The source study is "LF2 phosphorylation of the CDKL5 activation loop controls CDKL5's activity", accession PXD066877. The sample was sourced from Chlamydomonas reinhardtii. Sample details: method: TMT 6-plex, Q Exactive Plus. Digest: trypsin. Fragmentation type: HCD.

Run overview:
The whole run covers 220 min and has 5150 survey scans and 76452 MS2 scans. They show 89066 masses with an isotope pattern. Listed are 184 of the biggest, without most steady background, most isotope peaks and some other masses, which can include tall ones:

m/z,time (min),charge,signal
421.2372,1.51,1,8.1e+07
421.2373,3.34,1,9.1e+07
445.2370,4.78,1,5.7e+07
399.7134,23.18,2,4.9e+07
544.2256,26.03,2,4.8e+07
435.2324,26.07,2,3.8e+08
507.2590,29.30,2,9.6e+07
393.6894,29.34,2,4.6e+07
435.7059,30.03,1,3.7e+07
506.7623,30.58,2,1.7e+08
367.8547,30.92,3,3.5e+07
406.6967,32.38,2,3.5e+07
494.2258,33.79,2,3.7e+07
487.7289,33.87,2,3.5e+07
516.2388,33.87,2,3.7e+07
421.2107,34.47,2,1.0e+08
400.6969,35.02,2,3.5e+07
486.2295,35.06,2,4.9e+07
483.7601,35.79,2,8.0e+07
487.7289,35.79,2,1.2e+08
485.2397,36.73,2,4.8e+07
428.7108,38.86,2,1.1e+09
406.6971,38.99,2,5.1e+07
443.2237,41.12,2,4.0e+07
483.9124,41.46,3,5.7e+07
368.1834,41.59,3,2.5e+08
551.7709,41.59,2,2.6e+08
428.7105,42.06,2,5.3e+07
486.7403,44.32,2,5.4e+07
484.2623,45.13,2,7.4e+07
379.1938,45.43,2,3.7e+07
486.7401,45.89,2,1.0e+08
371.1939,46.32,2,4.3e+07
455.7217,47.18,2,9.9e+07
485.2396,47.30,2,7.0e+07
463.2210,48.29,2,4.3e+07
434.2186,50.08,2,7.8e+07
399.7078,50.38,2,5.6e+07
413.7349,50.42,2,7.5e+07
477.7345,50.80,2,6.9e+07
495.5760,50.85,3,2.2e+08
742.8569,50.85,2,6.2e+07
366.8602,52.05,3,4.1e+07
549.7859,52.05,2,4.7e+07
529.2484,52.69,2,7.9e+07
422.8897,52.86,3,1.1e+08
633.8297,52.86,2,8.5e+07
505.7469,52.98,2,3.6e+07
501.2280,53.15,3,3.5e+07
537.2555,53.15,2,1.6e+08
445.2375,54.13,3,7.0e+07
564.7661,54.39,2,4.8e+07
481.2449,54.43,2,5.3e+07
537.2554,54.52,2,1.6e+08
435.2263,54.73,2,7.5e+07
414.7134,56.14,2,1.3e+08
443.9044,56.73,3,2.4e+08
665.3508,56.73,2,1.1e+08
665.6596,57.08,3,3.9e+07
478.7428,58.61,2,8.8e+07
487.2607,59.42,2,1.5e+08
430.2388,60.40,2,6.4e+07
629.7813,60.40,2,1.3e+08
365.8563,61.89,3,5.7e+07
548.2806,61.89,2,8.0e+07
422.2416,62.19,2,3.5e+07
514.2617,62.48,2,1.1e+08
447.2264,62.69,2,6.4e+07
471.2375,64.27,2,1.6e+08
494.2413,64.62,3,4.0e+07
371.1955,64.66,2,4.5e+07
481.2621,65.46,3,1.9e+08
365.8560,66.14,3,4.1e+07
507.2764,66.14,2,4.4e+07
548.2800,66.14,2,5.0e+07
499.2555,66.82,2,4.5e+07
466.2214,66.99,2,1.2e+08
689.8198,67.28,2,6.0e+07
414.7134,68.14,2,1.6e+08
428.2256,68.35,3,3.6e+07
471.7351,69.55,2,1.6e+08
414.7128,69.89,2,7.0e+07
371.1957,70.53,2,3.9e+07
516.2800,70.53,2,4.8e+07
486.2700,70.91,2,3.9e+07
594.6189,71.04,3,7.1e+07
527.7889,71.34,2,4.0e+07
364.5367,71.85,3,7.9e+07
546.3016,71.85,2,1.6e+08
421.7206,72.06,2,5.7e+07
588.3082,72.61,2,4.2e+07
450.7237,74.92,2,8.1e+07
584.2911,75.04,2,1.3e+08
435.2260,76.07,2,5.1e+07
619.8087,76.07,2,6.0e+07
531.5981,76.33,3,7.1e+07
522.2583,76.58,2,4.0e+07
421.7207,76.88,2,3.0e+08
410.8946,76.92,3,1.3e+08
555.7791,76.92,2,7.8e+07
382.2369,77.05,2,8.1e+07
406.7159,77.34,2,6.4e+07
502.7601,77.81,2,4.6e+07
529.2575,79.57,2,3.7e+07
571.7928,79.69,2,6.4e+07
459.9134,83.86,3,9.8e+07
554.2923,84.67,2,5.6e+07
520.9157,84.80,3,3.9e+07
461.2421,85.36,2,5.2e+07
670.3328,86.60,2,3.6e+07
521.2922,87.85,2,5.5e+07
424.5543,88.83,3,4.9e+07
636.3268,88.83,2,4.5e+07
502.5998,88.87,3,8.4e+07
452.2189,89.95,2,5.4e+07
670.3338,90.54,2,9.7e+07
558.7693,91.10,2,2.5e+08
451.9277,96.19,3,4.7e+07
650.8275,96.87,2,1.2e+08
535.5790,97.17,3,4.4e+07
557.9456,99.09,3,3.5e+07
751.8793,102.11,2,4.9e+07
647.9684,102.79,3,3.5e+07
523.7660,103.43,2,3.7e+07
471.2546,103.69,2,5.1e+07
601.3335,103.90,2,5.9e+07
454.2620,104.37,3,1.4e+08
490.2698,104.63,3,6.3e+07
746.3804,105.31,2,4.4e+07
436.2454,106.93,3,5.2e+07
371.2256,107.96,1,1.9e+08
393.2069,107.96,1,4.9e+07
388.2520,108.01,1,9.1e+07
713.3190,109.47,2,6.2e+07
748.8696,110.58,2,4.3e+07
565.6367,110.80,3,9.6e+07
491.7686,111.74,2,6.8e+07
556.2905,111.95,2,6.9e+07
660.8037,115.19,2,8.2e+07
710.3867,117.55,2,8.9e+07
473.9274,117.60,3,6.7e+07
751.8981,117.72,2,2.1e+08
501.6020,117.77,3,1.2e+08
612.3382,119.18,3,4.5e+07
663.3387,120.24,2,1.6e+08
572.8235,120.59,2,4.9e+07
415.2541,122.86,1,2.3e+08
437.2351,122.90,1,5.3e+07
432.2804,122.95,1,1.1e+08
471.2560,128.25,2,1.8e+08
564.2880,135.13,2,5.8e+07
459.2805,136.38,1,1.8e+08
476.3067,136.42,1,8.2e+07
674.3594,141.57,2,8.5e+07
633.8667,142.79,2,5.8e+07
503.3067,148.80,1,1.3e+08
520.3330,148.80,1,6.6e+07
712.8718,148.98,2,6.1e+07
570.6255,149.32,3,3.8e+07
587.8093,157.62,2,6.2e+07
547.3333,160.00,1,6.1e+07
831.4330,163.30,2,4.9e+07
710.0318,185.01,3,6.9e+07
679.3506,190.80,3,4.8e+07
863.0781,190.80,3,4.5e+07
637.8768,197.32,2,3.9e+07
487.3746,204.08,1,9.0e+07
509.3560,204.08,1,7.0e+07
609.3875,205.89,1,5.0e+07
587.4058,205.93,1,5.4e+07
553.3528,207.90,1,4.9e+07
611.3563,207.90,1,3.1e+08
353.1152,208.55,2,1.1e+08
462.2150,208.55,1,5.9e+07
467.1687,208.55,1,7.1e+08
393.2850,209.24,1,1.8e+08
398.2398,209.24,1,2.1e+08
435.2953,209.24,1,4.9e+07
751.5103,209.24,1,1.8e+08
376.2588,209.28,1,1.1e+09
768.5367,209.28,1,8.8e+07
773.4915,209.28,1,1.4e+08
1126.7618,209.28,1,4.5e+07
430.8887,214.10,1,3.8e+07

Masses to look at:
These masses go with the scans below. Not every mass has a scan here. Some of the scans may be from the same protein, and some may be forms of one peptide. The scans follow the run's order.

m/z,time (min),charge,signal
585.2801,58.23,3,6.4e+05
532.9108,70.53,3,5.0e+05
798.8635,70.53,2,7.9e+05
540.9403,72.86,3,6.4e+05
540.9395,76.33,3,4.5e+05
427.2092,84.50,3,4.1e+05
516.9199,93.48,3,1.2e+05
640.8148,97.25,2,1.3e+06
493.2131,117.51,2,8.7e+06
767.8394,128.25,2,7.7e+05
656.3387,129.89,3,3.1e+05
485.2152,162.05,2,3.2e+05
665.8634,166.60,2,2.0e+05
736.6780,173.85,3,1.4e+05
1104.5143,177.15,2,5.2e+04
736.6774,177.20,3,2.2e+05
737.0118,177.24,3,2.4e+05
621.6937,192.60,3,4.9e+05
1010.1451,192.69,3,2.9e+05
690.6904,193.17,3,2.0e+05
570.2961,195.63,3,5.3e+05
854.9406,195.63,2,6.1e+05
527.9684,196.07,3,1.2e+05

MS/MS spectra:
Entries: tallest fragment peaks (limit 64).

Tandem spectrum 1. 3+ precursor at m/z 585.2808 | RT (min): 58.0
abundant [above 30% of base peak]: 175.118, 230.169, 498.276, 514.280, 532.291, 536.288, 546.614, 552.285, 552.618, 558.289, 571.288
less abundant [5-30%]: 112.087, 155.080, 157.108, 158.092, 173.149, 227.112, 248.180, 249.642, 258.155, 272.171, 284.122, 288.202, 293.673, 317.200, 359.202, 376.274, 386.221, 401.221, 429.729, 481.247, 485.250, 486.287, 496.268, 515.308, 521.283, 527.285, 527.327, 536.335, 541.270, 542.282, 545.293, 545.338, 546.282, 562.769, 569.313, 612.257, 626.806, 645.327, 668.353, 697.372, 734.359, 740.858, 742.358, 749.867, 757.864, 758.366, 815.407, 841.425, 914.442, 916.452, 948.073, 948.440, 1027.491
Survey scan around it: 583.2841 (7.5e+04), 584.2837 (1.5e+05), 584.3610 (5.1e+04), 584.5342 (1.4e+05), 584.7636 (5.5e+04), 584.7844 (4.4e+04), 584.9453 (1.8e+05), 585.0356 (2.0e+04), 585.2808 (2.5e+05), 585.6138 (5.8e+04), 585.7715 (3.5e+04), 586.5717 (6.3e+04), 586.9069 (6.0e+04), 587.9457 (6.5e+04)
Fragment ions: 175.118 y1 +R | 515.308 y4 +PSR | 258.155 y4^2 | 293.673 y5^2 +A | 401.221 y7^2 +SQ | 429.729 y8^2 +G | 571.288 y11^2 +PGE | 317.200 b1 +[TMT6plex]-S | 612.257 b3 +S[Phospho]Q | 157.108 y1-H2O | 158.092 y1-NH3 | 498.276 y4-NH3 | 249.642 y4-NH3^2 | 569.313 y5-NH3 | 697.372 y6-NH3 | 841.425 y8-NH3 | 485.250 y9-H2O^2 | 1027.491 y10-NH3 | 562.769 y11-NH3^2 | 626.806 y12-NH3^2 | 386.221 b2-H3PO4 | 514.280 b3-H3PO4 | 668.353 b5-H3PO4 | 740.858 b13-H3PO4^2 | 552.285 p-H3PO4^3 | 155.080 internal-PG | 284.122 internal-PGE | 112.087 R-NH3 immonium | 230.169 intact tag | 552.618 p-H3PO4^3 13C
Candidate: [TMT6plex]-SS[Phospho]QPGEGSQAPSRR via the M+1 peak
Posterior probability: 95%
Also possible: nothing close
Protein: Uncharacterized protein (CHLRE_06g289600v5, A0A2K3DQB5)

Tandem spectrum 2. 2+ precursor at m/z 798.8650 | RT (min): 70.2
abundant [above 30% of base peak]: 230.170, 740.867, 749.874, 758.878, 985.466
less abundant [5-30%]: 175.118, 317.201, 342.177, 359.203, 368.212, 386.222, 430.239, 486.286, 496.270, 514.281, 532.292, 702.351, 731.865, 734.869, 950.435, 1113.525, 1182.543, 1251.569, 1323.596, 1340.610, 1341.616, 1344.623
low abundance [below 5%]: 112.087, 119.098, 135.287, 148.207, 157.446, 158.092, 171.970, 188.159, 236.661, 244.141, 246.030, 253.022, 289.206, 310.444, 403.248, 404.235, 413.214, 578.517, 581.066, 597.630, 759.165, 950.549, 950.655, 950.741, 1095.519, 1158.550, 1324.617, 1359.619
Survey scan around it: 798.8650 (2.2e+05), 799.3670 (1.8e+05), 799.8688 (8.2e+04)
Fragment ions: 175.118 y1 +R | 359.203 y3 +PS | 430.239 y4 +A | 702.351 y7 +GSQ | 985.466 y10 +PGE | 1113.525 y11 +Q | 317.201 b1 +[TMT6plex]-S | 158.092 y1-NH3 | 244.141 y2-H2O | 342.177 y3-NH3 | 413.214 y4-NH3 | 1095.519 y11-H2O | 1182.543 y12-H3PO4 | 386.222 b2-H3PO4 | 514.281 b3-H3PO4 | 1324.617 b12-H3PO4 | 289.206 a1 | 749.874 p-H3PO4^2 | 112.087 R-NH3 immonium | 230.170 intact tag
Candidate: [TMT6plex]-SS[Phospho]QPGEGSQAPSR
Posterior probability: 98%
Also possible: nothing close
Protein: Uncharacterized protein (CHLRE_06g289600v5, A0A2K3DQB5)

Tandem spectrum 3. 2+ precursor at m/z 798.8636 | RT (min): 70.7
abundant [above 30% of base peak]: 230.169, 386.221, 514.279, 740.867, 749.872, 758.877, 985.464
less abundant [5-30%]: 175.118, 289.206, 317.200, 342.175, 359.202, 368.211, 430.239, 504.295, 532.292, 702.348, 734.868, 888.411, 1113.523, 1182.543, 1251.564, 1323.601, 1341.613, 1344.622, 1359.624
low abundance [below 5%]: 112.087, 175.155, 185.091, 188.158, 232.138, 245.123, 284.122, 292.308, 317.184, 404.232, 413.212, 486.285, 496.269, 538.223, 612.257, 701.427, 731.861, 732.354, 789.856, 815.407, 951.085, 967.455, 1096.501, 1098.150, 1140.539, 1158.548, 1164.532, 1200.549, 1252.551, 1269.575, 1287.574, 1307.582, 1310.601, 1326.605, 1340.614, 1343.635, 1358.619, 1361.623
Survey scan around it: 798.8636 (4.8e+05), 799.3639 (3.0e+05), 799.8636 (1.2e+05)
Same precursor as scan 2. The peaks in common include scan 2's b1, y1, y3, y4, y7, y10 and y11.
Fragment ions: 175.118 y1 +R | 359.202 y3 +PS | 430.239 y4 +A | 702.348 y7 +GSQ | 888.411 y9 +GE | 985.464 y10 +P | 1113.523 y11 +Q | 317.200 b1 +[TMT6plex]-S | 612.257 b3 +S[Phospho]Q | 245.123 y2-NH3 | 342.175 y3-NH3 | 413.212 y4-NH3 | 967.455 y10-H2O | 1096.501 y11-NH3 | 1182.543 y12-H3PO4 | 386.221 b2-H3PO4 | 514.279 b3-H3PO4 | 1140.539 b10-H3PO4 | 289.206 a1 | 749.872 p-H3PO4^2 | 789.856 p-H2O^2 | 185.091 internal-PS | 284.122 internal-PGE | 112.087 R-NH3 immonium | 230.169 intact tag
Candidate: [TMT6plex]-SS[Phospho]QPGEGSQAPSR
Posterior probability: 98%
Also possible: nothing close
Protein: Uncharacterized protein (CHLRE_06g289600v5, A0A2K3DQB5)

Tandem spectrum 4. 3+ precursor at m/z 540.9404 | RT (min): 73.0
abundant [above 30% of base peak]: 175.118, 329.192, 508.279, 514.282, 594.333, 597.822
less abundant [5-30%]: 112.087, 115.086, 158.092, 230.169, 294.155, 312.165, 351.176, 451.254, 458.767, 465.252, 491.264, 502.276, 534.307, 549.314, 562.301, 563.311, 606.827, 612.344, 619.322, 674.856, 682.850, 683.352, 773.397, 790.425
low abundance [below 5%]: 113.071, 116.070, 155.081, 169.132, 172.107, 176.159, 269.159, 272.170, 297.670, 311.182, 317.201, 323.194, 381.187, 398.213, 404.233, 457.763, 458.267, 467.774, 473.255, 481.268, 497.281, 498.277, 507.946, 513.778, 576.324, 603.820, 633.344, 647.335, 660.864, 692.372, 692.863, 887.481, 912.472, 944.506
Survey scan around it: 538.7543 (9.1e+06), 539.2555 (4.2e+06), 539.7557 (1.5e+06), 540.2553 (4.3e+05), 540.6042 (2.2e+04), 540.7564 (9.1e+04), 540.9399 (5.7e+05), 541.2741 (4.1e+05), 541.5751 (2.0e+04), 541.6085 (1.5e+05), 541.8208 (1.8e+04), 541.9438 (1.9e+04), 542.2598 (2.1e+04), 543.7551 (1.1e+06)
Fragment ions: 175.118 y1 +R | 329.192 y3 +PG | 317.201 b1 +[TMT6plex]-S | 404.233 b2 +S | 491.264 b3 +S | 562.301 b4 +A | 619.322 b5 +G | 773.397 b7 +PG | 465.252 b8^2 +R | 513.778 b9^2 +P | 563.311 b10^2 +V | 158.092 y1-NH3 | 311.182 y3-H2O | 312.165 y3-NH3 | 398.213 y4-H3PO4 | 497.281 y5-H3PO4 | 594.333 y6-H3PO4 | 297.670 y6-H3PO4^2 | 481.268 y10-H3PO4^2 | 603.820 y13-H3PO4^2 | 473.255 b3-H2O | 912.472 b8-NH3 | 597.822 b11-H3PO4^2 | 674.856 b13-H3PO4^2 | 534.307 a4 | 508.279 p-H3PO4^3 | 155.081 internal-GP | 112.087 R-NH3 immonium | 230.169 intact tag
Candidate: [TMT6plex]-SSSAGPGRPVS[Phospho]PGR
Posterior probability: 99%
Also possible: nothing close
Protein: Uncharacterized protein (CHLRE_06g289600v5, A0A2K3DQB5)

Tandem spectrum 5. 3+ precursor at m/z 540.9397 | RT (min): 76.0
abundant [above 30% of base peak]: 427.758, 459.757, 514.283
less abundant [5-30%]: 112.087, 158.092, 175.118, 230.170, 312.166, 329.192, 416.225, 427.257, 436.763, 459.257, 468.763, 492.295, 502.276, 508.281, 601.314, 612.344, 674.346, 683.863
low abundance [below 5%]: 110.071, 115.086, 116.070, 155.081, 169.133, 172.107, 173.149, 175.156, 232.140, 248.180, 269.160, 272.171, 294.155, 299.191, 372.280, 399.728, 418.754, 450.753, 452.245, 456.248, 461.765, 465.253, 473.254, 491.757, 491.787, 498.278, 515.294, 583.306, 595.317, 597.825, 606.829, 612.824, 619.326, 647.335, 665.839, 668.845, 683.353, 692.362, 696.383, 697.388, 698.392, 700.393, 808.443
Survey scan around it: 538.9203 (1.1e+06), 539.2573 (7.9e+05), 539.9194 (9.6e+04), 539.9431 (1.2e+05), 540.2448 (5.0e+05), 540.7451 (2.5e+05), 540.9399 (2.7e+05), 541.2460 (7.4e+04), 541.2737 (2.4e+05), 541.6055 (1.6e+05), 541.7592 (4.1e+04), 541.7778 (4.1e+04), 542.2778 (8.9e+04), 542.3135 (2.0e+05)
Fragment ions: 175.118 y1 +R | 232.140 y2 +G | 329.192 y3 +P | 416.225 y4 +S | 515.294 y5 +V | 612.344 y6 +P | 461.765 y9^2 +PGR | 612.824 y13^2 | 158.092 y1-NH3 | 312.166 y3-NH3 | 595.317 y6-NH3 | 808.443 y8-NH3 | 473.254 b3-H3PO4 | 601.314 b5-H3PO4 | 456.248 b8-H3PO4^2 | 597.825 b11-H3PO4^2 | 508.281 p-H3PO4^3 | 112.087 R-NH3 immonium | 230.170 intact tag
Candidate: [TMT6plex]-S[Phospho]SSAGPGRPVSPGR
Posterior probability: 85%
Also possible: [TMT6plex]-SSS[Phospho]AGPGRPVSPGR [5%]; [TMT6plex]-SS[Phospho]SAGPGRPVSPGR [5%]
Positional isomers that this scan does not fully resolve.
Protein: Uncharacterized protein (CHLRE_06g289600v5, A0A2K3DQB5)

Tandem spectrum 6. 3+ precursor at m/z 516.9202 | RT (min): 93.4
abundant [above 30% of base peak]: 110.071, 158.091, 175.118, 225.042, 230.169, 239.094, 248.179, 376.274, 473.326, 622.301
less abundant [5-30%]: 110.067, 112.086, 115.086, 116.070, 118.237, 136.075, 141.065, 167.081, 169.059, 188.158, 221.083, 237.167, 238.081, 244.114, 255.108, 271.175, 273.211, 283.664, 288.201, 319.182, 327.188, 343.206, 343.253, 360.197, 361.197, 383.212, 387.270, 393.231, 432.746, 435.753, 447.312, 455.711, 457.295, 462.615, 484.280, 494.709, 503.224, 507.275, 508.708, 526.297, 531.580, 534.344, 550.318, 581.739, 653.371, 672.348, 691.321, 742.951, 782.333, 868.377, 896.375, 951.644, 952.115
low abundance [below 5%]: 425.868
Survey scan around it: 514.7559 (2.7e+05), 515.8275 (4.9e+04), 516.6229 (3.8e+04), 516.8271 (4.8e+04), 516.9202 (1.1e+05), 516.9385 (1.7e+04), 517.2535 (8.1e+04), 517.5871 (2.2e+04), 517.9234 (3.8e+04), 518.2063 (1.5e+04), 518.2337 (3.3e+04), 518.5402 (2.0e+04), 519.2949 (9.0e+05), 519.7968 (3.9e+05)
Fragment ions: 175.118 y1 +R | 288.201 y2 +L | 387.270 y3 +V | 653.371 y5 +HE | 327.188 y5^2 | 393.231 b1 +[TMT6plex]-Y | 507.275 b2 +N | 622.301 b3 +D | 782.333 b4 +C[Carbamidomethyl] | 896.375 b5 +N | 581.739 b7^2 +HE | 158.091 y1-NH3 | 271.175 y2-NH3 | 455.711 y7-NH3^2 | 508.708 b6-NH3^2 | 868.377 a5 | 110.071 H immonium | 112.086 R-NH3 immonium | 136.075 Y immonium | 230.169 intact tag
Candidate: [TMT6plex]-YNDC[Carbamidomethyl]NHEVLR
Posterior probability: 99%
Also possible: nothing close
Protein: Uncharacterized protein (CHLRE_01g017650v5, A0A2K3E5X9)

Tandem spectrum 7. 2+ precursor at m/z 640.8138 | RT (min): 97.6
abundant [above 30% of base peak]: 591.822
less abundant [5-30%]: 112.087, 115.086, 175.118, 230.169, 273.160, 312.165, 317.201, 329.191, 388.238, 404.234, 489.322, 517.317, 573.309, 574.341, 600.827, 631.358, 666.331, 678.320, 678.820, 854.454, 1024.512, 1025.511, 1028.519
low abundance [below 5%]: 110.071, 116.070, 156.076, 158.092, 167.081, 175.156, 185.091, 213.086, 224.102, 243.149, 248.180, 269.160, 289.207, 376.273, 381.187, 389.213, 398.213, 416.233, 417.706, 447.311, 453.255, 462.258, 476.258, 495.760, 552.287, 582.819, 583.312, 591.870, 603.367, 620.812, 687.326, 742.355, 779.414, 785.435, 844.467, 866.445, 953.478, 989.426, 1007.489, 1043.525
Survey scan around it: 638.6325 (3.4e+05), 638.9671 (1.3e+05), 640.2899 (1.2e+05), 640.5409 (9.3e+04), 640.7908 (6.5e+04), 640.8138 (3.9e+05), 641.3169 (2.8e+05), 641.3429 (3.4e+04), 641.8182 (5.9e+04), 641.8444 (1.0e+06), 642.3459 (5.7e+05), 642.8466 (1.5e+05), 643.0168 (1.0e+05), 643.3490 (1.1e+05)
Fragment ions: 175.118 y1 +R | 329.191 y3 +PG | 317.201 b1 +[TMT6plex]-S | 404.234 b2 +S | 517.317 b3 +L | 574.341 b4 +G | 631.358 b5 +G | 785.435 b7 +PG | 158.092 y1-NH3 | 312.165 y3-NH3 | 398.213 y4-H3PO4 | 552.287 y6-H3PO4 | 666.331 y8-H3PO4 | 779.414 y9-H3PO4 | 866.445 y10-H3PO4 | 854.454 b8-H3PO4 | 289.207 a1 | 489.322 a3 | 603.367 a5 | 591.822 p-H3PO4^2 | 112.087 R-NH3 immonium | 230.169 intact tag
Candidate: [TMT6plex]-SSLGGPGS[Phospho]PGR
Posterior probability: 99%
Also possible: nothing close
Protein: Uncharacterized protein (CHLRE_06g289600v5, A0A2K3DQB5)

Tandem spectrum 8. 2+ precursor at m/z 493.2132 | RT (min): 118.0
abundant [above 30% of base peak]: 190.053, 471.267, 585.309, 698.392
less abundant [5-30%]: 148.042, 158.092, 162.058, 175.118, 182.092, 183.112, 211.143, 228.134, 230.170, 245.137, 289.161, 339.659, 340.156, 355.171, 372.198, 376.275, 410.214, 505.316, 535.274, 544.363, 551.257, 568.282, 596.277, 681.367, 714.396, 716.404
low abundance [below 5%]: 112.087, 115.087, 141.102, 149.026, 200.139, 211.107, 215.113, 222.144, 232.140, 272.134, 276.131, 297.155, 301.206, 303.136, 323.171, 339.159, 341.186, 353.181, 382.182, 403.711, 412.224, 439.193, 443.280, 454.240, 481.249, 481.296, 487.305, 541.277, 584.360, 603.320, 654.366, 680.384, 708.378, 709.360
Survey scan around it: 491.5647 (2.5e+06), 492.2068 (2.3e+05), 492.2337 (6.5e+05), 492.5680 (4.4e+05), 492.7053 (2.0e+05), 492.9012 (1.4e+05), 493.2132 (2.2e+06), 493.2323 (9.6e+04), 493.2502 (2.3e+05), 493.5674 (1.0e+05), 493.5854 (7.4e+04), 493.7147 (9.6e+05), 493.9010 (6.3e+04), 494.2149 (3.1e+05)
Fragment ions: 175.118 y1 +R | 232.140 y2 +G | 289.161 y3 +G | 190.053 b1 +[Acetyl]-M[Oxidation] | 303.136 b2 +L | 158.092 y1-NH3 | 215.113 y2-NH3 | 272.134 y3-NH3 | 372.198 y4-H3PO4 | 471.267 y5-H3PO4 | 585.309 y6-H3PO4 | 698.392 y7-H3PO4 | 353.181 b3-CH4SO | 162.058 a1 | 200.139 internal-LN-CO | 228.134 internal-LN | 112.087 R-NH3 immonium
Candidate: [Acetyl]-M[Oxidation]LNVT[Phospho]GGR
Posterior probability: 99%
Also possible: nothing close
Protein: Uncharacterized protein (CHLRE_01g017650v5, A0A2K3E5X9)

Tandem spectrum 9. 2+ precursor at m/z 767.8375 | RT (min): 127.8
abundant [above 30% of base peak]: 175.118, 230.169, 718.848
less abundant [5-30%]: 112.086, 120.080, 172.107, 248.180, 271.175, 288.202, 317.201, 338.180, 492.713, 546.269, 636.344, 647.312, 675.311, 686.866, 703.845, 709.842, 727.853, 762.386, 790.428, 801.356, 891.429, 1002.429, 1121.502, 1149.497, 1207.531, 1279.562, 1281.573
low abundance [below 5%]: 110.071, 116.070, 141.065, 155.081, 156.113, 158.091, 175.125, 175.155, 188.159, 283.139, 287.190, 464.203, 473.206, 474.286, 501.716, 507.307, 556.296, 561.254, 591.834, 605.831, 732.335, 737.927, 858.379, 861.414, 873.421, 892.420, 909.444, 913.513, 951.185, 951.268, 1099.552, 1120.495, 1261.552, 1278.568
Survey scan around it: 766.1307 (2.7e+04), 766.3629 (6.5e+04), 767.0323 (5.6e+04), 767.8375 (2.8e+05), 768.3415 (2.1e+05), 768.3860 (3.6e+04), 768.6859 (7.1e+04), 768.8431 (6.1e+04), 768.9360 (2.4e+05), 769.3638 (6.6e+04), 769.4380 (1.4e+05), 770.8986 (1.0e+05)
Fragment ions: 175.118 y1 +R | 288.202 y2 +I | 636.344 y6 | 317.201 b1 +[TMT6plex]-S | 546.269 b4 +GGD | 675.311 b5 +E | 732.335 b6 +G | 158.091 y1-NH3 | 271.175 y2-NH3 | 762.386 y8-H3PO4 | 891.429 y9-H3PO4 | 1120.495 y12-H3PO4 | 801.356 b7-H3PO4 | 858.379 b8-H3PO4 | 1002.429 b10-H3PO4 | 1149.497 b11-H3PO4 | 647.312 a5 | 718.848 p-H3PO4^2 | 112.086 R-NH3 immonium | 120.080 F immonium | 230.169 intact tag | 1121.502 y12-H3PO4 13C
Candidate: [TMT6plex]-SGGDEGS[Phospho]GSGFIR
Posterior probability: 98%
Also possible: nothing close
Protein: Uncharacterized protein (CHLRE_06g289600v5, A0A2K3DQB5)

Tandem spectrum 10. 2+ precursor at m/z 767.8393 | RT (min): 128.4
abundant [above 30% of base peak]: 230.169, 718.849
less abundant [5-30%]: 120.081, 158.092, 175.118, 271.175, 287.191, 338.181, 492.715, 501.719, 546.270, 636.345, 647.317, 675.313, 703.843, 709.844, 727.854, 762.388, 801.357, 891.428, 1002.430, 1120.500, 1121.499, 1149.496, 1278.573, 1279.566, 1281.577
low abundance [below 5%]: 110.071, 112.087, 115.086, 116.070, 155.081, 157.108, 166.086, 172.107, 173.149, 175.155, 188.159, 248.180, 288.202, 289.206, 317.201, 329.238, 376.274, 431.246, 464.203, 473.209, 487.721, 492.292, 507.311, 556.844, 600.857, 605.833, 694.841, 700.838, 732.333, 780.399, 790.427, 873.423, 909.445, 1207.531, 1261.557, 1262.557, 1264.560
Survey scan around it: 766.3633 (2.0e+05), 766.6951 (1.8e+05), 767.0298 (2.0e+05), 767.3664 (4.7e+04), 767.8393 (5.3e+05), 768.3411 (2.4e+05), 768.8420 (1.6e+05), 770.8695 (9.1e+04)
The same precursor as scan 9. The peaks in common include that scan's b1, b4, b5, b6, y1, y2 and y6.
Fragment ions: 175.118 y1 +R | 288.202 y2 +I | 492.292 y4 +GF | 636.345 y6 +GS | 317.201 b1 +[TMT6plex]-S | 431.246 b3 +GG | 546.270 b4 +D | 675.313 b5 +E | 732.333 b6 +G | 157.108 y1-H2O | 158.092 y1-NH3 | 271.175 y2-NH3 | 762.388 y8-H3PO4 | 891.428 y9-H3PO4 | 1120.500 y12-H3PO4 | 801.357 b7-H3PO4 | 1002.430 b10-H3PO4 | 1149.496 b11-H3PO4 | 289.206 a1 | 647.317 a5 | 718.849 p-H3PO4^2 | 112.087 R-NH3 immonium | 120.081 F immonium | 230.169 intact tag | 1121.499 y12-H3PO4 13C
Candidate: [TMT6plex]-SGGDEGS[Phospho]GSGFIR
Posterior probability: 98%
Also possible: nothing close
Protein: Uncharacterized protein (CHLRE_06g289600v5, A0A2K3DQB5)

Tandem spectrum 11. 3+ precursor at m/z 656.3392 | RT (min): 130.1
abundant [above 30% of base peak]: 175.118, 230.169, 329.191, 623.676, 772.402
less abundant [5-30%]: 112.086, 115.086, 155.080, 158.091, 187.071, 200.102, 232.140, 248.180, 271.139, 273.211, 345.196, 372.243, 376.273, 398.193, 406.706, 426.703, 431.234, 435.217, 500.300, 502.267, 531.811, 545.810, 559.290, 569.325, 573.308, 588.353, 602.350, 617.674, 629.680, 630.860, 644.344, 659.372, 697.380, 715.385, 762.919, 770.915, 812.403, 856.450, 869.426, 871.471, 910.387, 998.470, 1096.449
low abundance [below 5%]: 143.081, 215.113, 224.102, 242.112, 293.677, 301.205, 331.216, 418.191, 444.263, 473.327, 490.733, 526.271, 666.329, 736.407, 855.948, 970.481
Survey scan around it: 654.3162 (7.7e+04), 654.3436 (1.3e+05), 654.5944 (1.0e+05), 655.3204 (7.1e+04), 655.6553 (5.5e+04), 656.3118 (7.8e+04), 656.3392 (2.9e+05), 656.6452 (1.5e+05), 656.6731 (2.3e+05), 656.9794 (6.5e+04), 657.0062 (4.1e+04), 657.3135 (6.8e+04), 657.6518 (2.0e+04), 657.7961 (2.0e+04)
Fragment ions: 175.118 y1 +R | 232.140 y2 +G | 329.191 y3 +P | 345.196 b1 +[TMT6plex]-D | 444.263 b2 +V | 559.290 b3 +D | 545.810 b6^2 +K[TMT6plex]SS | 602.350 b7^2 +L | 630.860 b8^2 +G | 659.372 b9^2 +G | 736.407 b11^2 +PG | 158.091 y1-NH3 | 215.113 y2-NH3 | 666.329 y8-H3PO4 | 762.919 y14-H3PO4^2 | 770.915 b12-H3PO4^2 | 623.676 p-H3PO4^3 | 112.086 R-NH3 immonium | 230.169 intact tag
Candidate: [TMT6plex]-DVDK[TMT6plex]SSLGGPGS[Phospho]PGR
Posterior probability: 99%
Also possible: nothing close
Protein: Uncharacterized protein (CHLRE_06g289600v5, A0A2K3DQB5)

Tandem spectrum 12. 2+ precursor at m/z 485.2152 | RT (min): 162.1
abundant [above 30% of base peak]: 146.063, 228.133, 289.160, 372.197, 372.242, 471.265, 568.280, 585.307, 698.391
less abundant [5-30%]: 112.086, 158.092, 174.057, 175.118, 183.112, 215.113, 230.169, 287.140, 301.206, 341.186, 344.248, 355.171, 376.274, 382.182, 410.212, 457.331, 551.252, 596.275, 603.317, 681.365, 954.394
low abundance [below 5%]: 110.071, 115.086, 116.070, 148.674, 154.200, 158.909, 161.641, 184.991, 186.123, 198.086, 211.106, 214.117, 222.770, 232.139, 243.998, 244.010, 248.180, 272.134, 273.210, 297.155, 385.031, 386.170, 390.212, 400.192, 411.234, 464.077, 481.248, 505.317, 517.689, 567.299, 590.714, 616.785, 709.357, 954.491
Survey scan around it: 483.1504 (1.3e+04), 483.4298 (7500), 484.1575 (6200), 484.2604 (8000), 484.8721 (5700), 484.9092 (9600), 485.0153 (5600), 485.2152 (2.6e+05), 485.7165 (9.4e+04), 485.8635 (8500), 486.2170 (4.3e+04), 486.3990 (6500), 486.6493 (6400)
Relative to scan 8, the neutral mass is about 16.00 Da lighter. Shared peaks include scan 8's y1, y2 and y3. Shifted by that mass: scan 8's b1 to 174.057, b2 to 287.140.
Fragment ions: 175.118 y1 +R | 232.139 y2 +G | 289.160 y3 +G | 174.057 b1 +[Acetyl]-M | 287.140 b2 +L | 158.092 y1-NH3 | 215.113 y2-NH3 | 272.134 y3-NH3 | 372.197 y4-H3PO4 | 471.265 y5-H3PO4 | 585.307 y6-H3PO4 | 698.391 y7-H3PO4 | 146.063 a1 | 186.123 internal-NV-CO | 214.117 internal-NV | 228.133 internal-LN | 112.086 R-NH3 immonium
Candidate: [Acetyl]-MLNVT[Phospho]GGR
Posterior probability: 99%
Also possible: nothing close
Protein: Uncharacterized protein (CHLRE_01g017650v5, A0A2K3E5X9)

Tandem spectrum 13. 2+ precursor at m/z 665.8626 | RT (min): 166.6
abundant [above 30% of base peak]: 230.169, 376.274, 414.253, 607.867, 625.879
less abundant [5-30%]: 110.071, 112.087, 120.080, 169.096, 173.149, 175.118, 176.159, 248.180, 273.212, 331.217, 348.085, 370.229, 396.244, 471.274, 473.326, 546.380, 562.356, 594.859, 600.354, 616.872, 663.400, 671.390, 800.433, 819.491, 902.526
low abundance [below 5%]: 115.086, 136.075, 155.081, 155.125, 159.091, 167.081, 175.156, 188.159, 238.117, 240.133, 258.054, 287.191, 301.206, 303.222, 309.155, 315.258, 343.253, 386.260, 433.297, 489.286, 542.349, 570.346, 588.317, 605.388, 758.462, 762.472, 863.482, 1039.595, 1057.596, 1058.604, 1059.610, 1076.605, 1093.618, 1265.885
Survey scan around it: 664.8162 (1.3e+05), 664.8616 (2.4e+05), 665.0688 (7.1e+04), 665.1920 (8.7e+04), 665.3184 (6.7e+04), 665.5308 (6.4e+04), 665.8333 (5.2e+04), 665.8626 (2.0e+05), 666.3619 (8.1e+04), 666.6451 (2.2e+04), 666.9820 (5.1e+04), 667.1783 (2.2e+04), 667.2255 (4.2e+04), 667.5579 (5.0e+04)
Fragment ions: 376.274 y1 +K[TMT6plex] | 562.356 y2 +W | 663.400 y3 +T | 762.472 y4 +V | 819.491 y5 +G | 331.217 b1 +[TMT6plex]-T | 902.526 y6-H3PO4 | 414.253 b2-H3PO4 | 471.274 b3-H3PO4 | 570.346 b4-H3PO4 | 671.390 b5-H3PO4 | 303.222 a1 | 616.872 p-H3PO4^2 | 159.091 W immonium | 230.169 intact tag
Candidate: [TMT6plex]-TT[Phospho]GVTWK[TMT6plex]
Posterior probability: 99%
Also possible: nothing close
Protein: Uncharacterized protein (CHLRE_01g017650v5, A0A2K3E5X9)

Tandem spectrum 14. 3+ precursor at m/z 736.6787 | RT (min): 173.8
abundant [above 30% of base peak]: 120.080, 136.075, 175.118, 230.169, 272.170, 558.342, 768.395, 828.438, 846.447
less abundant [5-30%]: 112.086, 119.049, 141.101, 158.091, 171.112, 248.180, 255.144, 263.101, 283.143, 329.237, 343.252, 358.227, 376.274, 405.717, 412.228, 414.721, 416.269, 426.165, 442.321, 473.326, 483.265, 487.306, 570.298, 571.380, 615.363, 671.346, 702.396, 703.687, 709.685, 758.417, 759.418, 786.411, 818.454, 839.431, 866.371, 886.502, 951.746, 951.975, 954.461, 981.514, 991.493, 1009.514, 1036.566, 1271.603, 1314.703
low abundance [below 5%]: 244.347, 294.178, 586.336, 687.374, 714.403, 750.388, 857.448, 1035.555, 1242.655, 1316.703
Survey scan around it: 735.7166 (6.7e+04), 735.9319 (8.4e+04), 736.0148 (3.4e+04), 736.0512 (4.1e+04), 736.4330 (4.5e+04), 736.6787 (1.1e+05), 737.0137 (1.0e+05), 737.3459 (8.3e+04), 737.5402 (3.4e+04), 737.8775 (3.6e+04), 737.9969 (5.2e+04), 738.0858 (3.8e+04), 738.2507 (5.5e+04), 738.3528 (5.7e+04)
Fragment ions: 175.118 y1 +R | 272.170 y2 +P | 866.371 y8 | 329.237 b1 +[TMT6plex]-V | 416.269 b2 +S | 487.306 b3 +A | 558.342 b4 +A | 615.363 b5 +G | 702.396 b6 +S | 759.418 b7 +G | 846.447 b8 +S | 1009.514 b9 +Y | 1271.603 b11 +FD | 158.091 y1-NH3 | 255.144 y2-NH3 | 412.228 y4-H3PO4 | 483.265 y5-H3PO4 | 570.298 y6-H3PO4 | 671.346 y7-H3PO4 | 768.395 y8-H3PO4 | 839.431 y9-H3PO4 | 954.461 y10-H3PO4 | 828.438 b8-H2O | 991.493 b9-H2O | 818.454 a8 | 981.514 a9 | 263.101 internal-FD | 426.165 internal-YFD | 112.086 R-NH3 immonium | 120.080 F immonium | 136.075 Y immonium | 230.169 intact tag
Candidate: [TMT6plex]-VSAAGSGSYFDAPTSAGT[Phospho]PR
Posterior probability: 98%
Also possible: nothing close
Protein: Uncharacterized protein (CHLRE_06g289600v5, A0A2K3DQB5)

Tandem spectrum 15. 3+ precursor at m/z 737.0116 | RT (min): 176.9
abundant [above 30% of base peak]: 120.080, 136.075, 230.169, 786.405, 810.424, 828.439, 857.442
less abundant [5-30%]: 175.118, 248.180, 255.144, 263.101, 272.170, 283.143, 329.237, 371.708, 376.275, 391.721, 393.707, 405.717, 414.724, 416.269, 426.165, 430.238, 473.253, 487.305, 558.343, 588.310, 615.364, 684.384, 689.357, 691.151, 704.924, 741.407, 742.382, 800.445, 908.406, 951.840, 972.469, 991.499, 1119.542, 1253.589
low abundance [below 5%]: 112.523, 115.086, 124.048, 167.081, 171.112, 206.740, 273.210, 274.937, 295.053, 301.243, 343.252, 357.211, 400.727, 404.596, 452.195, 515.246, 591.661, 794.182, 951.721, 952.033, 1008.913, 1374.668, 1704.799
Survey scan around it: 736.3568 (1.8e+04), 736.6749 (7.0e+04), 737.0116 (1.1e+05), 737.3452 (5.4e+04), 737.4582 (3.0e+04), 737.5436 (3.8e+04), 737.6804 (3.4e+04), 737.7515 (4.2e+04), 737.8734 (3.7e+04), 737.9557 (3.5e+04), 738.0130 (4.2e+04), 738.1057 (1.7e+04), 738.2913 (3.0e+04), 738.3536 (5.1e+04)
Fragment ions: 175.118 y1 +R | 272.170 y2 +P | 430.238 y4 +GT | 588.310 y6 +SA | 689.357 y7 +T | 786.405 y8 +P | 393.707 y8^2 | 857.442 y9 +A | 972.469 y10 +D | 1119.542 y11 +F | 329.237 b1 +[TMT6plex]-V | 416.269 b2 +S | 487.305 b3 +A | 558.343 b4 +A | 615.364 b5 +G | 255.144 y2-NH3 | 684.384 b6-H3PO4 | 741.407 b7-H3PO4 | 828.439 b8-H3PO4 | 908.406 b8-H2O | 991.499 b9-H3PO4 | 1253.589 b11-H3PO4 | 301.243 a1 | 263.101 internal-FD | 426.165 internal-YFD | 515.246 internal-PTSAGT | 120.080 F immonium | 136.075 Y immonium | 230.169 intact tag
Candidate: [TMT6plex]-VSAAGS[Phospho]GSYFDAPTSAGTPR via the M+1 peak
Posterior probability: 95%
Also possible: [TMT6plex]-VSAAGSGS[Phospho]YFDAPTSAGTPR via the M+1 peak [5%]
Positional isomers that this scan does not fully resolve.
Protein: Uncharacterized protein (CHLRE_06g289600v5, A0A2K3DQB5)

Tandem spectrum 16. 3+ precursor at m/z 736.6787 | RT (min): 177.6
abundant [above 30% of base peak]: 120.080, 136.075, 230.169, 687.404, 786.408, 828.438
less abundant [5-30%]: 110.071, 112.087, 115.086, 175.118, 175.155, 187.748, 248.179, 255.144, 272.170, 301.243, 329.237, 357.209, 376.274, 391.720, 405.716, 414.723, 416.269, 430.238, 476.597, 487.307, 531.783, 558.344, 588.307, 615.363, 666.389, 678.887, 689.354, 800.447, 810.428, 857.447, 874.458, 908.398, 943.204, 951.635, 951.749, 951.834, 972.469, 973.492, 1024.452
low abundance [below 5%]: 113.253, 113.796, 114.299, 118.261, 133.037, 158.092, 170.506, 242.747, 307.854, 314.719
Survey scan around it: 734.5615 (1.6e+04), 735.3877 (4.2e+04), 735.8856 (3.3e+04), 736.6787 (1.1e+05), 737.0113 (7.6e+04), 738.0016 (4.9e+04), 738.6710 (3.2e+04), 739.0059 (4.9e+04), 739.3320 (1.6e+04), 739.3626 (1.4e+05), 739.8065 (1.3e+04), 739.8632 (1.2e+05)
The same precursor as scan 14, but 4 min later. A modification may sit on another residue here, which would move the fragments between the two sites. Shared peaks include that scan's b1, b2, b3, b4, b5, y1 and y2.
Fragment ions: 175.118 y1 +R | 272.170 y2 +P | 430.238 y4 +GT | 588.307 y6 +SA | 689.354 y7 +T | 786.408 y8 +P | 857.447 y9 +A | 972.469 y10 +D | 329.237 b1 +[TMT6plex]-V | 416.269 b2 +S | 487.307 b3 +A | 558.344 b4 +A | 615.363 b5 +G | 158.092 y1-NH3 | 255.144 y2-NH3 | 828.438 b8-H3PO4 | 908.398 b8-H2O | 301.243 a1 | 112.087 R-NH3 immonium | 120.080 F immonium | 136.075 Y immonium | 230.169 intact tag
Candidate: [TMT6plex]-VSAAGS[Phospho]GSYFDAPTSAGTPR
Posterior probability: 80%
Also possible: [TMT6plex]-VSAAGSGS[Phospho]YFDAPTSAGTPR [15%]
Positional isomers that this scan does not fully resolve.
Protein: Uncharacterized protein (CHLRE_06g289600v5, A0A2K3DQB5)

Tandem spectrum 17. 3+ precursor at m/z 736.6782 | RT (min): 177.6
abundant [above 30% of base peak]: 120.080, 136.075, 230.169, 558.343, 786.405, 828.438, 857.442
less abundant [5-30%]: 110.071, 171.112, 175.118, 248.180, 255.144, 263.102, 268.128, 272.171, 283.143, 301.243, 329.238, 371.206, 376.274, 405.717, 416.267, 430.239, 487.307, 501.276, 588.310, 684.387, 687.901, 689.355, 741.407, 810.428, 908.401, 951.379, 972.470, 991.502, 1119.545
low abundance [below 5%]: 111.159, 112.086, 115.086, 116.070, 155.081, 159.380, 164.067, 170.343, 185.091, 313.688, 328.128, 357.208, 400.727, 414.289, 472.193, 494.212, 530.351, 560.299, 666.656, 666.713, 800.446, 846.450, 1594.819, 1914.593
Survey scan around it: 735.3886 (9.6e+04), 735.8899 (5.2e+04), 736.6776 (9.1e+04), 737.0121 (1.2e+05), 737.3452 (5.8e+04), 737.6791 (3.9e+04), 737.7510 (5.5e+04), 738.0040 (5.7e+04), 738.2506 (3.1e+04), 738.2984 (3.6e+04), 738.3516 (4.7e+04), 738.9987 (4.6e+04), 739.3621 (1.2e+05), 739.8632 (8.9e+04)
The same precursor as scan 14, but 4 min later. A modification may sit on another residue here, which would move the fragments between the two sites. Recurring here: that scan's b1, b2, b3, b4, y1 and y2.
Fragment ions: 175.118 y1 +R | 272.171 y2 +P | 430.239 y4 +GT | 501.276 y5 +A | 588.310 y6 +S | 689.355 y7 +T | 786.405 y8 +P | 857.442 y9 +A | 972.470 y10 +D | 1119.545 y11 +F | 329.238 b1 +[TMT6plex]-V | 416.267 b2 +S | 487.307 b3 +A | 558.343 b4 +A | 255.144 y2-NH3 | 684.387 b6-H3PO4 | 741.407 b7-H3PO4 | 828.438 b8-H3PO4 | 908.401 b8-H2O | 991.502 b9-H3PO4 | 301.243 a1 | 530.351 a4 | 263.102 internal-FD | 112.086 R-NH3 immonium | 120.080 F immonium | 136.075 Y immonium | 230.169 intact tag
Candidate: [TMT6plex]-VSAAGS[Phospho]GSYFDAPTSAGTPR
Posterior probability: 98%
Also possible: nothing close
Protein: Uncharacterized protein (CHLRE_06g289600v5, A0A2K3DQB5)

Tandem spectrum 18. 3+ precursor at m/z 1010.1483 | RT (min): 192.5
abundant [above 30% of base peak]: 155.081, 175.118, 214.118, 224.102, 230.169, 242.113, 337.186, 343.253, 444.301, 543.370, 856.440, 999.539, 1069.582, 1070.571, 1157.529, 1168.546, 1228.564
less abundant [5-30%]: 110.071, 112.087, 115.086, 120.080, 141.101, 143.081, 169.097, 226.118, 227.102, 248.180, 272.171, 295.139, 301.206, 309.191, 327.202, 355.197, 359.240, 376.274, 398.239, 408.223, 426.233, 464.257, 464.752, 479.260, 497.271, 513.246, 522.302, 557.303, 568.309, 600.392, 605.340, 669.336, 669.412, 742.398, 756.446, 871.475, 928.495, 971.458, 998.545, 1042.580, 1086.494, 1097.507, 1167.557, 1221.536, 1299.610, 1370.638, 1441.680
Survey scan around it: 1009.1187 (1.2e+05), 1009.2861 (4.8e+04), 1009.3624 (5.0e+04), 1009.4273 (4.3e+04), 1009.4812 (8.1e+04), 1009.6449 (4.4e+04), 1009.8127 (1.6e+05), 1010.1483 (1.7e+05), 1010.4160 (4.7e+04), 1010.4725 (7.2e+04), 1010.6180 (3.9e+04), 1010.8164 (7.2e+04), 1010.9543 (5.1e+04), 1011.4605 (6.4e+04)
Fragment ions: 175.118 y1 +R | 359.240 y3 +AL | 522.302 y4 +Y | 669.336 y5 +M[Oxidation] | 1221.536 y10 | 343.253 b1 +[TMT6plex]-L | 444.301 b2 +T | 543.370 b3 +V | 600.392 b4 +G | 1097.507 b9 | 1168.546 b10 +A | 605.340 y5-CH4SO | 742.398 y6-CH4SO | 856.440 y7-CH4SO | 1086.494 y9-CH4SO | 1157.529 y10-CH4SO | 1228.564 y11-CH4SO | 1299.610 y12-CH4SO | 1370.638 y13-CH4SO | 1441.680 y14-CH4SO | 669.412 b5-H3PO4 | 756.446 b6-H3PO4 | 871.475 b7-H3PO4 | 928.495 b8-H3PO4 | 1070.571 b10-H3PO4 | 214.118 internal-AAA | 224.102 internal-PGS-H2O | 226.118 internal-APG | 242.113 internal-PGS | 327.202 internal-LAAA | 355.197 internal-PGSL | 426.233 internal-PGSLA | 497.271 internal-PGSLAA | 110.071 H immonium | 112.087 R-NH3 immonium | 230.169 intact tag
Candidate: [TMT6plex]-LTVGS[Phospho]SN[Deamidated]GAAPGSLAAAAADDNHM[Oxidation]YALR via the M+1 peak
Posterior probability: 40%
Also possible: [TMT6plex]-LTVGS[Phospho]SNGAAPGSLAAAAADDNHM[Oxidation]YALR via the M+2 peak [30%]; [TMT6plex]-LTVGSS[Phospho]NGAAPGSLAAAAADDNHM[Oxidation]YALR via the M+2 peak [20%]
Protein: Uncharacterized protein (CHLRE_06g289600v5, A0A2K3DQB5)

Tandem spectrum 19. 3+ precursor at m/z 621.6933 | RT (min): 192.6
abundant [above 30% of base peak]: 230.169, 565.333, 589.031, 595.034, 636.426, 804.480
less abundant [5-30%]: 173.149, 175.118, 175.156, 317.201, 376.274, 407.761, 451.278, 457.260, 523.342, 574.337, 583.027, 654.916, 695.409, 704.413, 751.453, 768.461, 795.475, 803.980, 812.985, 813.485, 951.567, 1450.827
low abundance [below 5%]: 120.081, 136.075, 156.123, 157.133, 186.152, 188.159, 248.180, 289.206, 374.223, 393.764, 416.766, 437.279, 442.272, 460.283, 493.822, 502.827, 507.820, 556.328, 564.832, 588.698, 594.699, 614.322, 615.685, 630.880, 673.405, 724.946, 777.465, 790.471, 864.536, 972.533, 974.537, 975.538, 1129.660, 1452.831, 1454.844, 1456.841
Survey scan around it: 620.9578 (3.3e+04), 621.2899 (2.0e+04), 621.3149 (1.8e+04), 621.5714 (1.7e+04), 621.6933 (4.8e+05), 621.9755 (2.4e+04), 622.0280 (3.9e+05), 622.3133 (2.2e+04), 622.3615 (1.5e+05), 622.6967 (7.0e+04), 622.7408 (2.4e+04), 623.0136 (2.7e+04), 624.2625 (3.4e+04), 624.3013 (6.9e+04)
Fragment ions: 376.274 y1 +K[TMT6plex] | 523.342 y2 +F | 636.426 y3 +L | 751.453 y4 +D | 864.536 y5 +L | 951.567 y6 +S | 654.916 y7^2 +K[TMT6plex] | 317.201 b1 +[TMT6plex]-S | 374.223 b2 +G | 614.322 b7^2 | 724.946 y9-H3PO4^2 | 457.260 b3-H3PO4 | 407.761 b4-H3PO4^2 | 451.278 b5-H3PO4^2 | 507.820 b6-H3PO4^2 | 1129.660 b7-H3PO4 | 565.333 b7-H3PO4^2 | 695.409 b9-H3PO4^2 | 289.206 a1 | 589.031 p-H3PO4^3 | 615.685 p-H2O^3 | 673.405 internal-K[TMT6plex]SLD | 120.081 F immonium | 230.169 intact tag
Candidate: [TMT6plex]-SGT[Phospho]K[TMT6plex]SLDLFK[TMT6plex]
Posterior probability: 99%
Also possible: nothing close
Protein: Uncharacterized protein (CHLRE_01g017650v5, A0A2K3E5X9)

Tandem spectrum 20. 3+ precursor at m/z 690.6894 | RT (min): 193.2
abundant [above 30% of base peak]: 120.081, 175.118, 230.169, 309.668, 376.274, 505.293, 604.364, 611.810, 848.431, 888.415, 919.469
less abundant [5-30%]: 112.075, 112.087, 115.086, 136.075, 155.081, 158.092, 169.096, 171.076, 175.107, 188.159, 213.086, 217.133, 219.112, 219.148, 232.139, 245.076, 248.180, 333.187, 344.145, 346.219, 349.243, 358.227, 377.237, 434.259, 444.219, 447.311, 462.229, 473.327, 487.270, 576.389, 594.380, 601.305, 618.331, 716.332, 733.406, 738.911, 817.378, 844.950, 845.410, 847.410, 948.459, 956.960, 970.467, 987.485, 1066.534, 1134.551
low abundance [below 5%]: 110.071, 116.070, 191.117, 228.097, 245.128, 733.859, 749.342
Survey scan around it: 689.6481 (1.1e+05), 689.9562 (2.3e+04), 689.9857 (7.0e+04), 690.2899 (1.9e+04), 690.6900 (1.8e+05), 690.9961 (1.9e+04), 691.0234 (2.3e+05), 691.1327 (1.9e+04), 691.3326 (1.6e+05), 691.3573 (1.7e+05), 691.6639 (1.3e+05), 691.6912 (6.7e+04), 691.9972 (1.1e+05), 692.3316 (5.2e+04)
Fragment ions: 175.118 y1 +R | 232.139 y2 +G | 333.187 y3 +T | 462.229 y4 +E | 618.331 y5 +R | 309.668 y5^2 | 611.810 y11^2 | 847.410 y16^2 | 377.237 b1 +[TMT6plex]-F | 434.259 b2 +G | 505.293 b3 +A | 604.364 b4 +V | 733.406 b5 +E | 848.431 b6 +D | 919.469 b7 +A | 1066.534 b8 +F | 948.459 b16^2 | 158.092 y1-NH3 | 444.219 y4-H2O | 601.305 y5-NH3 | 716.332 y6-NH3 | 817.378 y7-NH3 | 888.415 y8-NH3 | 987.485 y9-NH3 | 1134.551 y10-NH3 | 349.243 a1 | 191.117 internal-AF-CO | 219.112 internal-AF | 245.076 internal-ED | 344.145 internal-VED | 112.087 R-NH3 immonium | 120.081 F immonium | 230.169 intact tag
Candidate: [TMT6plex]-FGAVEDAFVATDRETGR
Posterior probability: 99%
Also possible: nothing close
Protein: RRM domain-containing protein (CHLRE_09g392350v5, A0A2K3DDE6)

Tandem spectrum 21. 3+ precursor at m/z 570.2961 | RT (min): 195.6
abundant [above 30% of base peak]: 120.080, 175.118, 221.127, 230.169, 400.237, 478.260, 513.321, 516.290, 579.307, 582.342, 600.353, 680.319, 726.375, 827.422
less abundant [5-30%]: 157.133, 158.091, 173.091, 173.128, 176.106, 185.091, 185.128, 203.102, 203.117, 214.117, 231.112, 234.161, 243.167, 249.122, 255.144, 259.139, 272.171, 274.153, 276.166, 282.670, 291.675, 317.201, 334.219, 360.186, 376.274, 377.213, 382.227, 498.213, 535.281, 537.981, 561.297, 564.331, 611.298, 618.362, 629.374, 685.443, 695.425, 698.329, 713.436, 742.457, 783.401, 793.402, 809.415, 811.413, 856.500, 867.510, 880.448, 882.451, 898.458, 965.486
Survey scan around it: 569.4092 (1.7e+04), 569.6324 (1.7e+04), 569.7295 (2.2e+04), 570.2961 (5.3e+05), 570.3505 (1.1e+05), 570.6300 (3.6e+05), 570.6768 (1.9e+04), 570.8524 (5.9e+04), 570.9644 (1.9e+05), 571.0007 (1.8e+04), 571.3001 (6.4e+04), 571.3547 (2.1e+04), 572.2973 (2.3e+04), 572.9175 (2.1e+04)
Fragment ions: 175.118 y1 +R | 276.166 y2 +T | 377.213 y3 +T | 478.260 y4 +T | 579.307 y5 +T | 726.375 y6 +F | 827.422 y7 +T | 898.458 y8 +A | 317.201 b1 +[TMT6plex]-S | 498.213 b2 +T[Phospho] | 611.298 b3 +L | 698.329 b4 +S | 811.413 b5 +L | 882.451 b6 +A | 158.091 y1-NH3 | 259.139 y2-NH3 | 360.186 y3-NH3 | 561.297 y5-H2O | 809.415 y7-H2O | 880.448 y8-H2O | 400.237 b2-H3PO4 | 513.321 b3-H3PO4 | 600.353 b4-H3PO4 | 680.319 b4-H2O | 713.436 b5-H3PO4 | 793.402 b5-H2O | 965.486 b7-H2O | 157.133 internal-LA-CO | 173.091 internal-AT | 185.091 internal-TT-H2O | 185.128 internal-LA | 203.102 internal-TT | 221.127 internal-TF-CO | 231.112 internal-TF-H2O | 249.122 internal-TF | 120.080 F immonium | 230.169 intact tag
Candidate: [TMT6plex]-ST[Phospho]LSLATFTTTTR
Posterior probability: 98%
Also possible: nothing close
Protein: Uncharacterized protein (CHLRE_01g017650v5, A0A2K3E5X9)

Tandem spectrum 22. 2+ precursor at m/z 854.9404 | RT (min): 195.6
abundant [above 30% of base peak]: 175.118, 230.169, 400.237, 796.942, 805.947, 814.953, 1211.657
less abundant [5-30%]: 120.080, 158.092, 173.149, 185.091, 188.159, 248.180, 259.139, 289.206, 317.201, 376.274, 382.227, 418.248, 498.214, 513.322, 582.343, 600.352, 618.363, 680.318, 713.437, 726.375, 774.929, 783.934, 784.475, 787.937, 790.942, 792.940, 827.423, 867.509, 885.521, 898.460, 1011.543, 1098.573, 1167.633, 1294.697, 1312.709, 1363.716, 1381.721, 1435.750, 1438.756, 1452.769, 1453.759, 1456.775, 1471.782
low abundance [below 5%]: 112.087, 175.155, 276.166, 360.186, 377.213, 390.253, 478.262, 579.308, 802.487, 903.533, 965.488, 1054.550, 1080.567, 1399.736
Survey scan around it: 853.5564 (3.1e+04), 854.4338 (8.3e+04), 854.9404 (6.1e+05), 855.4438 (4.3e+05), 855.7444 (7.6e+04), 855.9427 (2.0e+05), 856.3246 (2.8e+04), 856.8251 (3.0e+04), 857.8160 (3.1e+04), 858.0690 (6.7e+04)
Same neutral mass as scan 21, in a different charge state and at about the same time. The peaks in common include scan 21's y1, y2, y3, y4, y5, y6, y7 and y8.
Fragment ions: 175.118 y1 +R | 276.166 y2 +T | 377.213 y3 +T | 478.262 y4 +T | 579.308 y5 +T | 726.375 y6 +F | 827.423 y7 +T | 898.460 y8 +A | 1011.543 y9 +L | 1098.573 y10 +S | 1211.657 y11 +L | 317.201 b1 +[TMT6plex]-S | 498.214 b2 +T[Phospho] | 158.092 y1-NH3 | 259.139 y2-NH3 | 360.186 y3-NH3 | 1080.567 y10-H2O | 1294.697 y12-H3PO4 | 400.237 b2-H3PO4 | 513.322 b3-H3PO4 | 600.352 b4-H3PO4 | 680.318 b4-H2O | 713.437 b5-H3PO4 | 784.475 b6-H3PO4 | 885.521 b7-H3PO4 | 965.488 b7-H2O | 289.206 a1 | 805.947 p-H3PO4^2 | 112.087 R-NH3 immonium | 120.080 F immonium | 230.169 intact tag
Candidate: [TMT6plex]-ST[Phospho]LSLATFTTTTR
Posterior probability: 99%
Also possible: nothing close
Protein: Uncharacterized protein (CHLRE_01g017650v5, A0A2K3E5X9)

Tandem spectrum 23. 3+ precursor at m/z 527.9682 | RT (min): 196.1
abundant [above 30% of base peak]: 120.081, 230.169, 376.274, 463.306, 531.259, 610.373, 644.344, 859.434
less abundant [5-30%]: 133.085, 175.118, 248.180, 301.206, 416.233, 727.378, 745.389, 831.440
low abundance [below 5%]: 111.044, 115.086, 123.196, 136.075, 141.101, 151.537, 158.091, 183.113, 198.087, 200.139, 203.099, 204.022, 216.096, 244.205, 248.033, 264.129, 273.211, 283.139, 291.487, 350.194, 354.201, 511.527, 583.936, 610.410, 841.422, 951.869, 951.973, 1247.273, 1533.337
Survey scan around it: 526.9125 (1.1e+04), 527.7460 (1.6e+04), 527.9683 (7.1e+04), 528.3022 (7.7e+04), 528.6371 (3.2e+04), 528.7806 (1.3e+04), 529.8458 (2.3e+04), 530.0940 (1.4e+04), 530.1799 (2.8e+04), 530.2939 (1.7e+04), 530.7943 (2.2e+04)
Fragment ions: 376.274 y1 +K[TMT6plex] | 463.306 y2 +S | 610.373 y3 +F | 301.206 b1 +[TMT6plex]-A | 416.233 b2 +D | 531.259 b3 +D | 644.344 b4 +L | 745.389 b5 +T | 859.434 b6 +N | 727.378 b5-H2O | 841.422 b6-H2O | 273.211 a1 | 831.440 a6 | 198.087 internal-TN-H2O | 216.096 internal-TN | 120.081 F immonium | 230.169 intact tag
Candidate: [TMT6plex]-ADDLTNLFSK[TMT6plex]
Posterior probability: 99%
Also possible: nothing close
Protein: RRM domain-containing protein (CHLRE_09g392350v5, A0A2K3DDE6)

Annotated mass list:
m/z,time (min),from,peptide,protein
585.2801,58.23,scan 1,[TMT6plex]-SS[Phospho]QPGEGSQAPSRR via the M+1 peak,Uncharacterized protein (A0A2K3DQB5)
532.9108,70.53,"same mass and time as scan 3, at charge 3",[TMT6plex]-SS[Phospho]QPGEGSQAPSR,Uncharacterized protein (A0A2K3DQB5)
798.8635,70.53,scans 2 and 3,[TMT6plex]-SS[Phospho]QPGEGSQAPSR,Uncharacterized protein (A0A2K3DQB5)
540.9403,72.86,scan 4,[TMT6plex]-SSSAGPGRPVS[Phospho]PGR,Uncharacterized protein (A0A2K3DQB5)
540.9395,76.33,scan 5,[TMT6plex]-S[Phospho]SSAGPGRPVSPGR (site uncertain),Uncharacterized protein (A0A2K3DQB5)
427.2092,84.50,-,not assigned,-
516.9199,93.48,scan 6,[TMT6plex]-YNDC[Carbamidomethyl]NHEVLR,Uncharacterized protein (A0A2K3E5X9)
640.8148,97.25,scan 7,[TMT6plex]-SSLGGPGS[Phospho]PGR,Uncharacterized protein (A0A2K3DQB5)
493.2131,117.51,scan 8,[Acetyl]-M[Oxidation]LNVT[Phospho]GGR,Uncharacterized protein (A0A2K3E5X9)
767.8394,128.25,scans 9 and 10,[TMT6plex]-SGGDEGS[Phospho]GSGFIR,Uncharacterized protein (A0A2K3DQB5)
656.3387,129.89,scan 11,[TMT6plex]-DVDK[TMT6plex]SSLGGPGS[Phospho]PGR,Uncharacterized protein (A0A2K3DQB5)
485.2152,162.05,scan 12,[Acetyl]-MLNVT[Phospho]GGR,Uncharacterized protein (A0A2K3E5X9)
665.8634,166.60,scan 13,[TMT6plex]-TT[Phospho]GVTWK[TMT6plex],Uncharacterized protein (A0A2K3E5X9)
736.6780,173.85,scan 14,[TMT6plex]-VSAAGSGSYFDAPTSAGT[Phospho]PR,Uncharacterized protein (A0A2K3DQB5)
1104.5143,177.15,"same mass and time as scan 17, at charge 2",[TMT6plex]-VSAAGS[Phospho]GSYFDAPTSAGTPR,Uncharacterized protein (A0A2K3DQB5)
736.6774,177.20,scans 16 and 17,[TMT6plex]-VSAAGS[Phospho]GSYFDAPTSAGTPR,Uncharacterized protein (A0A2K3DQB5)
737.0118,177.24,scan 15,[TMT6plex]-VSAAGS[Phospho]GSYFDAPTSAGTPR via the M+1 peak (site uncertain),Uncharacterized protein (A0A2K3DQB5)
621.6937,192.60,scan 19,[TMT6plex]-SGT[Phospho]K[TMT6plex]SLDLFK[TMT6plex],Uncharacterized protein (A0A2K3E5X9)
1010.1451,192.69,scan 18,[TMT6plex]-LTVGS[Phospho]SN[Deamidated]GAAPGSLAAAAADDNHM[Oxidation]YALR via the M+1 peak (modification uncertain),Uncharacterized protein (A0A2K3DQB5)
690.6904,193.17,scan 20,[TMT6plex]-FGAVEDAFVATDRETGR,RRM domain-containing protein (A0A2K3DDE6)
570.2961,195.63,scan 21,[TMT6plex]-ST[Phospho]LSLATFTTTTR,Uncharacterized protein (A0A2K3E5X9)
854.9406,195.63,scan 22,[TMT6plex]-ST[Phospho]LSLATFTTTTR,Uncharacterized protein (A0A2K3E5X9)
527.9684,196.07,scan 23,[TMT6plex]-ADDLTNLFSK[TMT6plex],RRM domain-containing protein (A0A2K3DDE6)

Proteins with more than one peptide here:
- Scans 1, 2, 3, 4, 5, 7, 9, 10, 11, 14, 15, 16, 17 and 18: 8 peptides of Uncharacterized protein (CHLRE_06g289600v5, A0A2K3DQB5). These scans cover residues 156-168, 318-345, 463-477, 628-641, 790-809 and 1093-1106 of its 1851 residues.
- Scans 6, 8, 12, 13, 19, 21 and 22: 5 peptides of Uncharacterized protein (CHLRE_01g017650v5, A0A2K3E5X9). These scans cover residues 1-8, 113-142 and 151-160 of its 274 residues.
- Scans 20 and 23: 2 peptides of RRM domain-containing protein (CHLRE_09g392350v5, A0A2K3DDE6). These scans cover residues 16-42 of its 170 residues.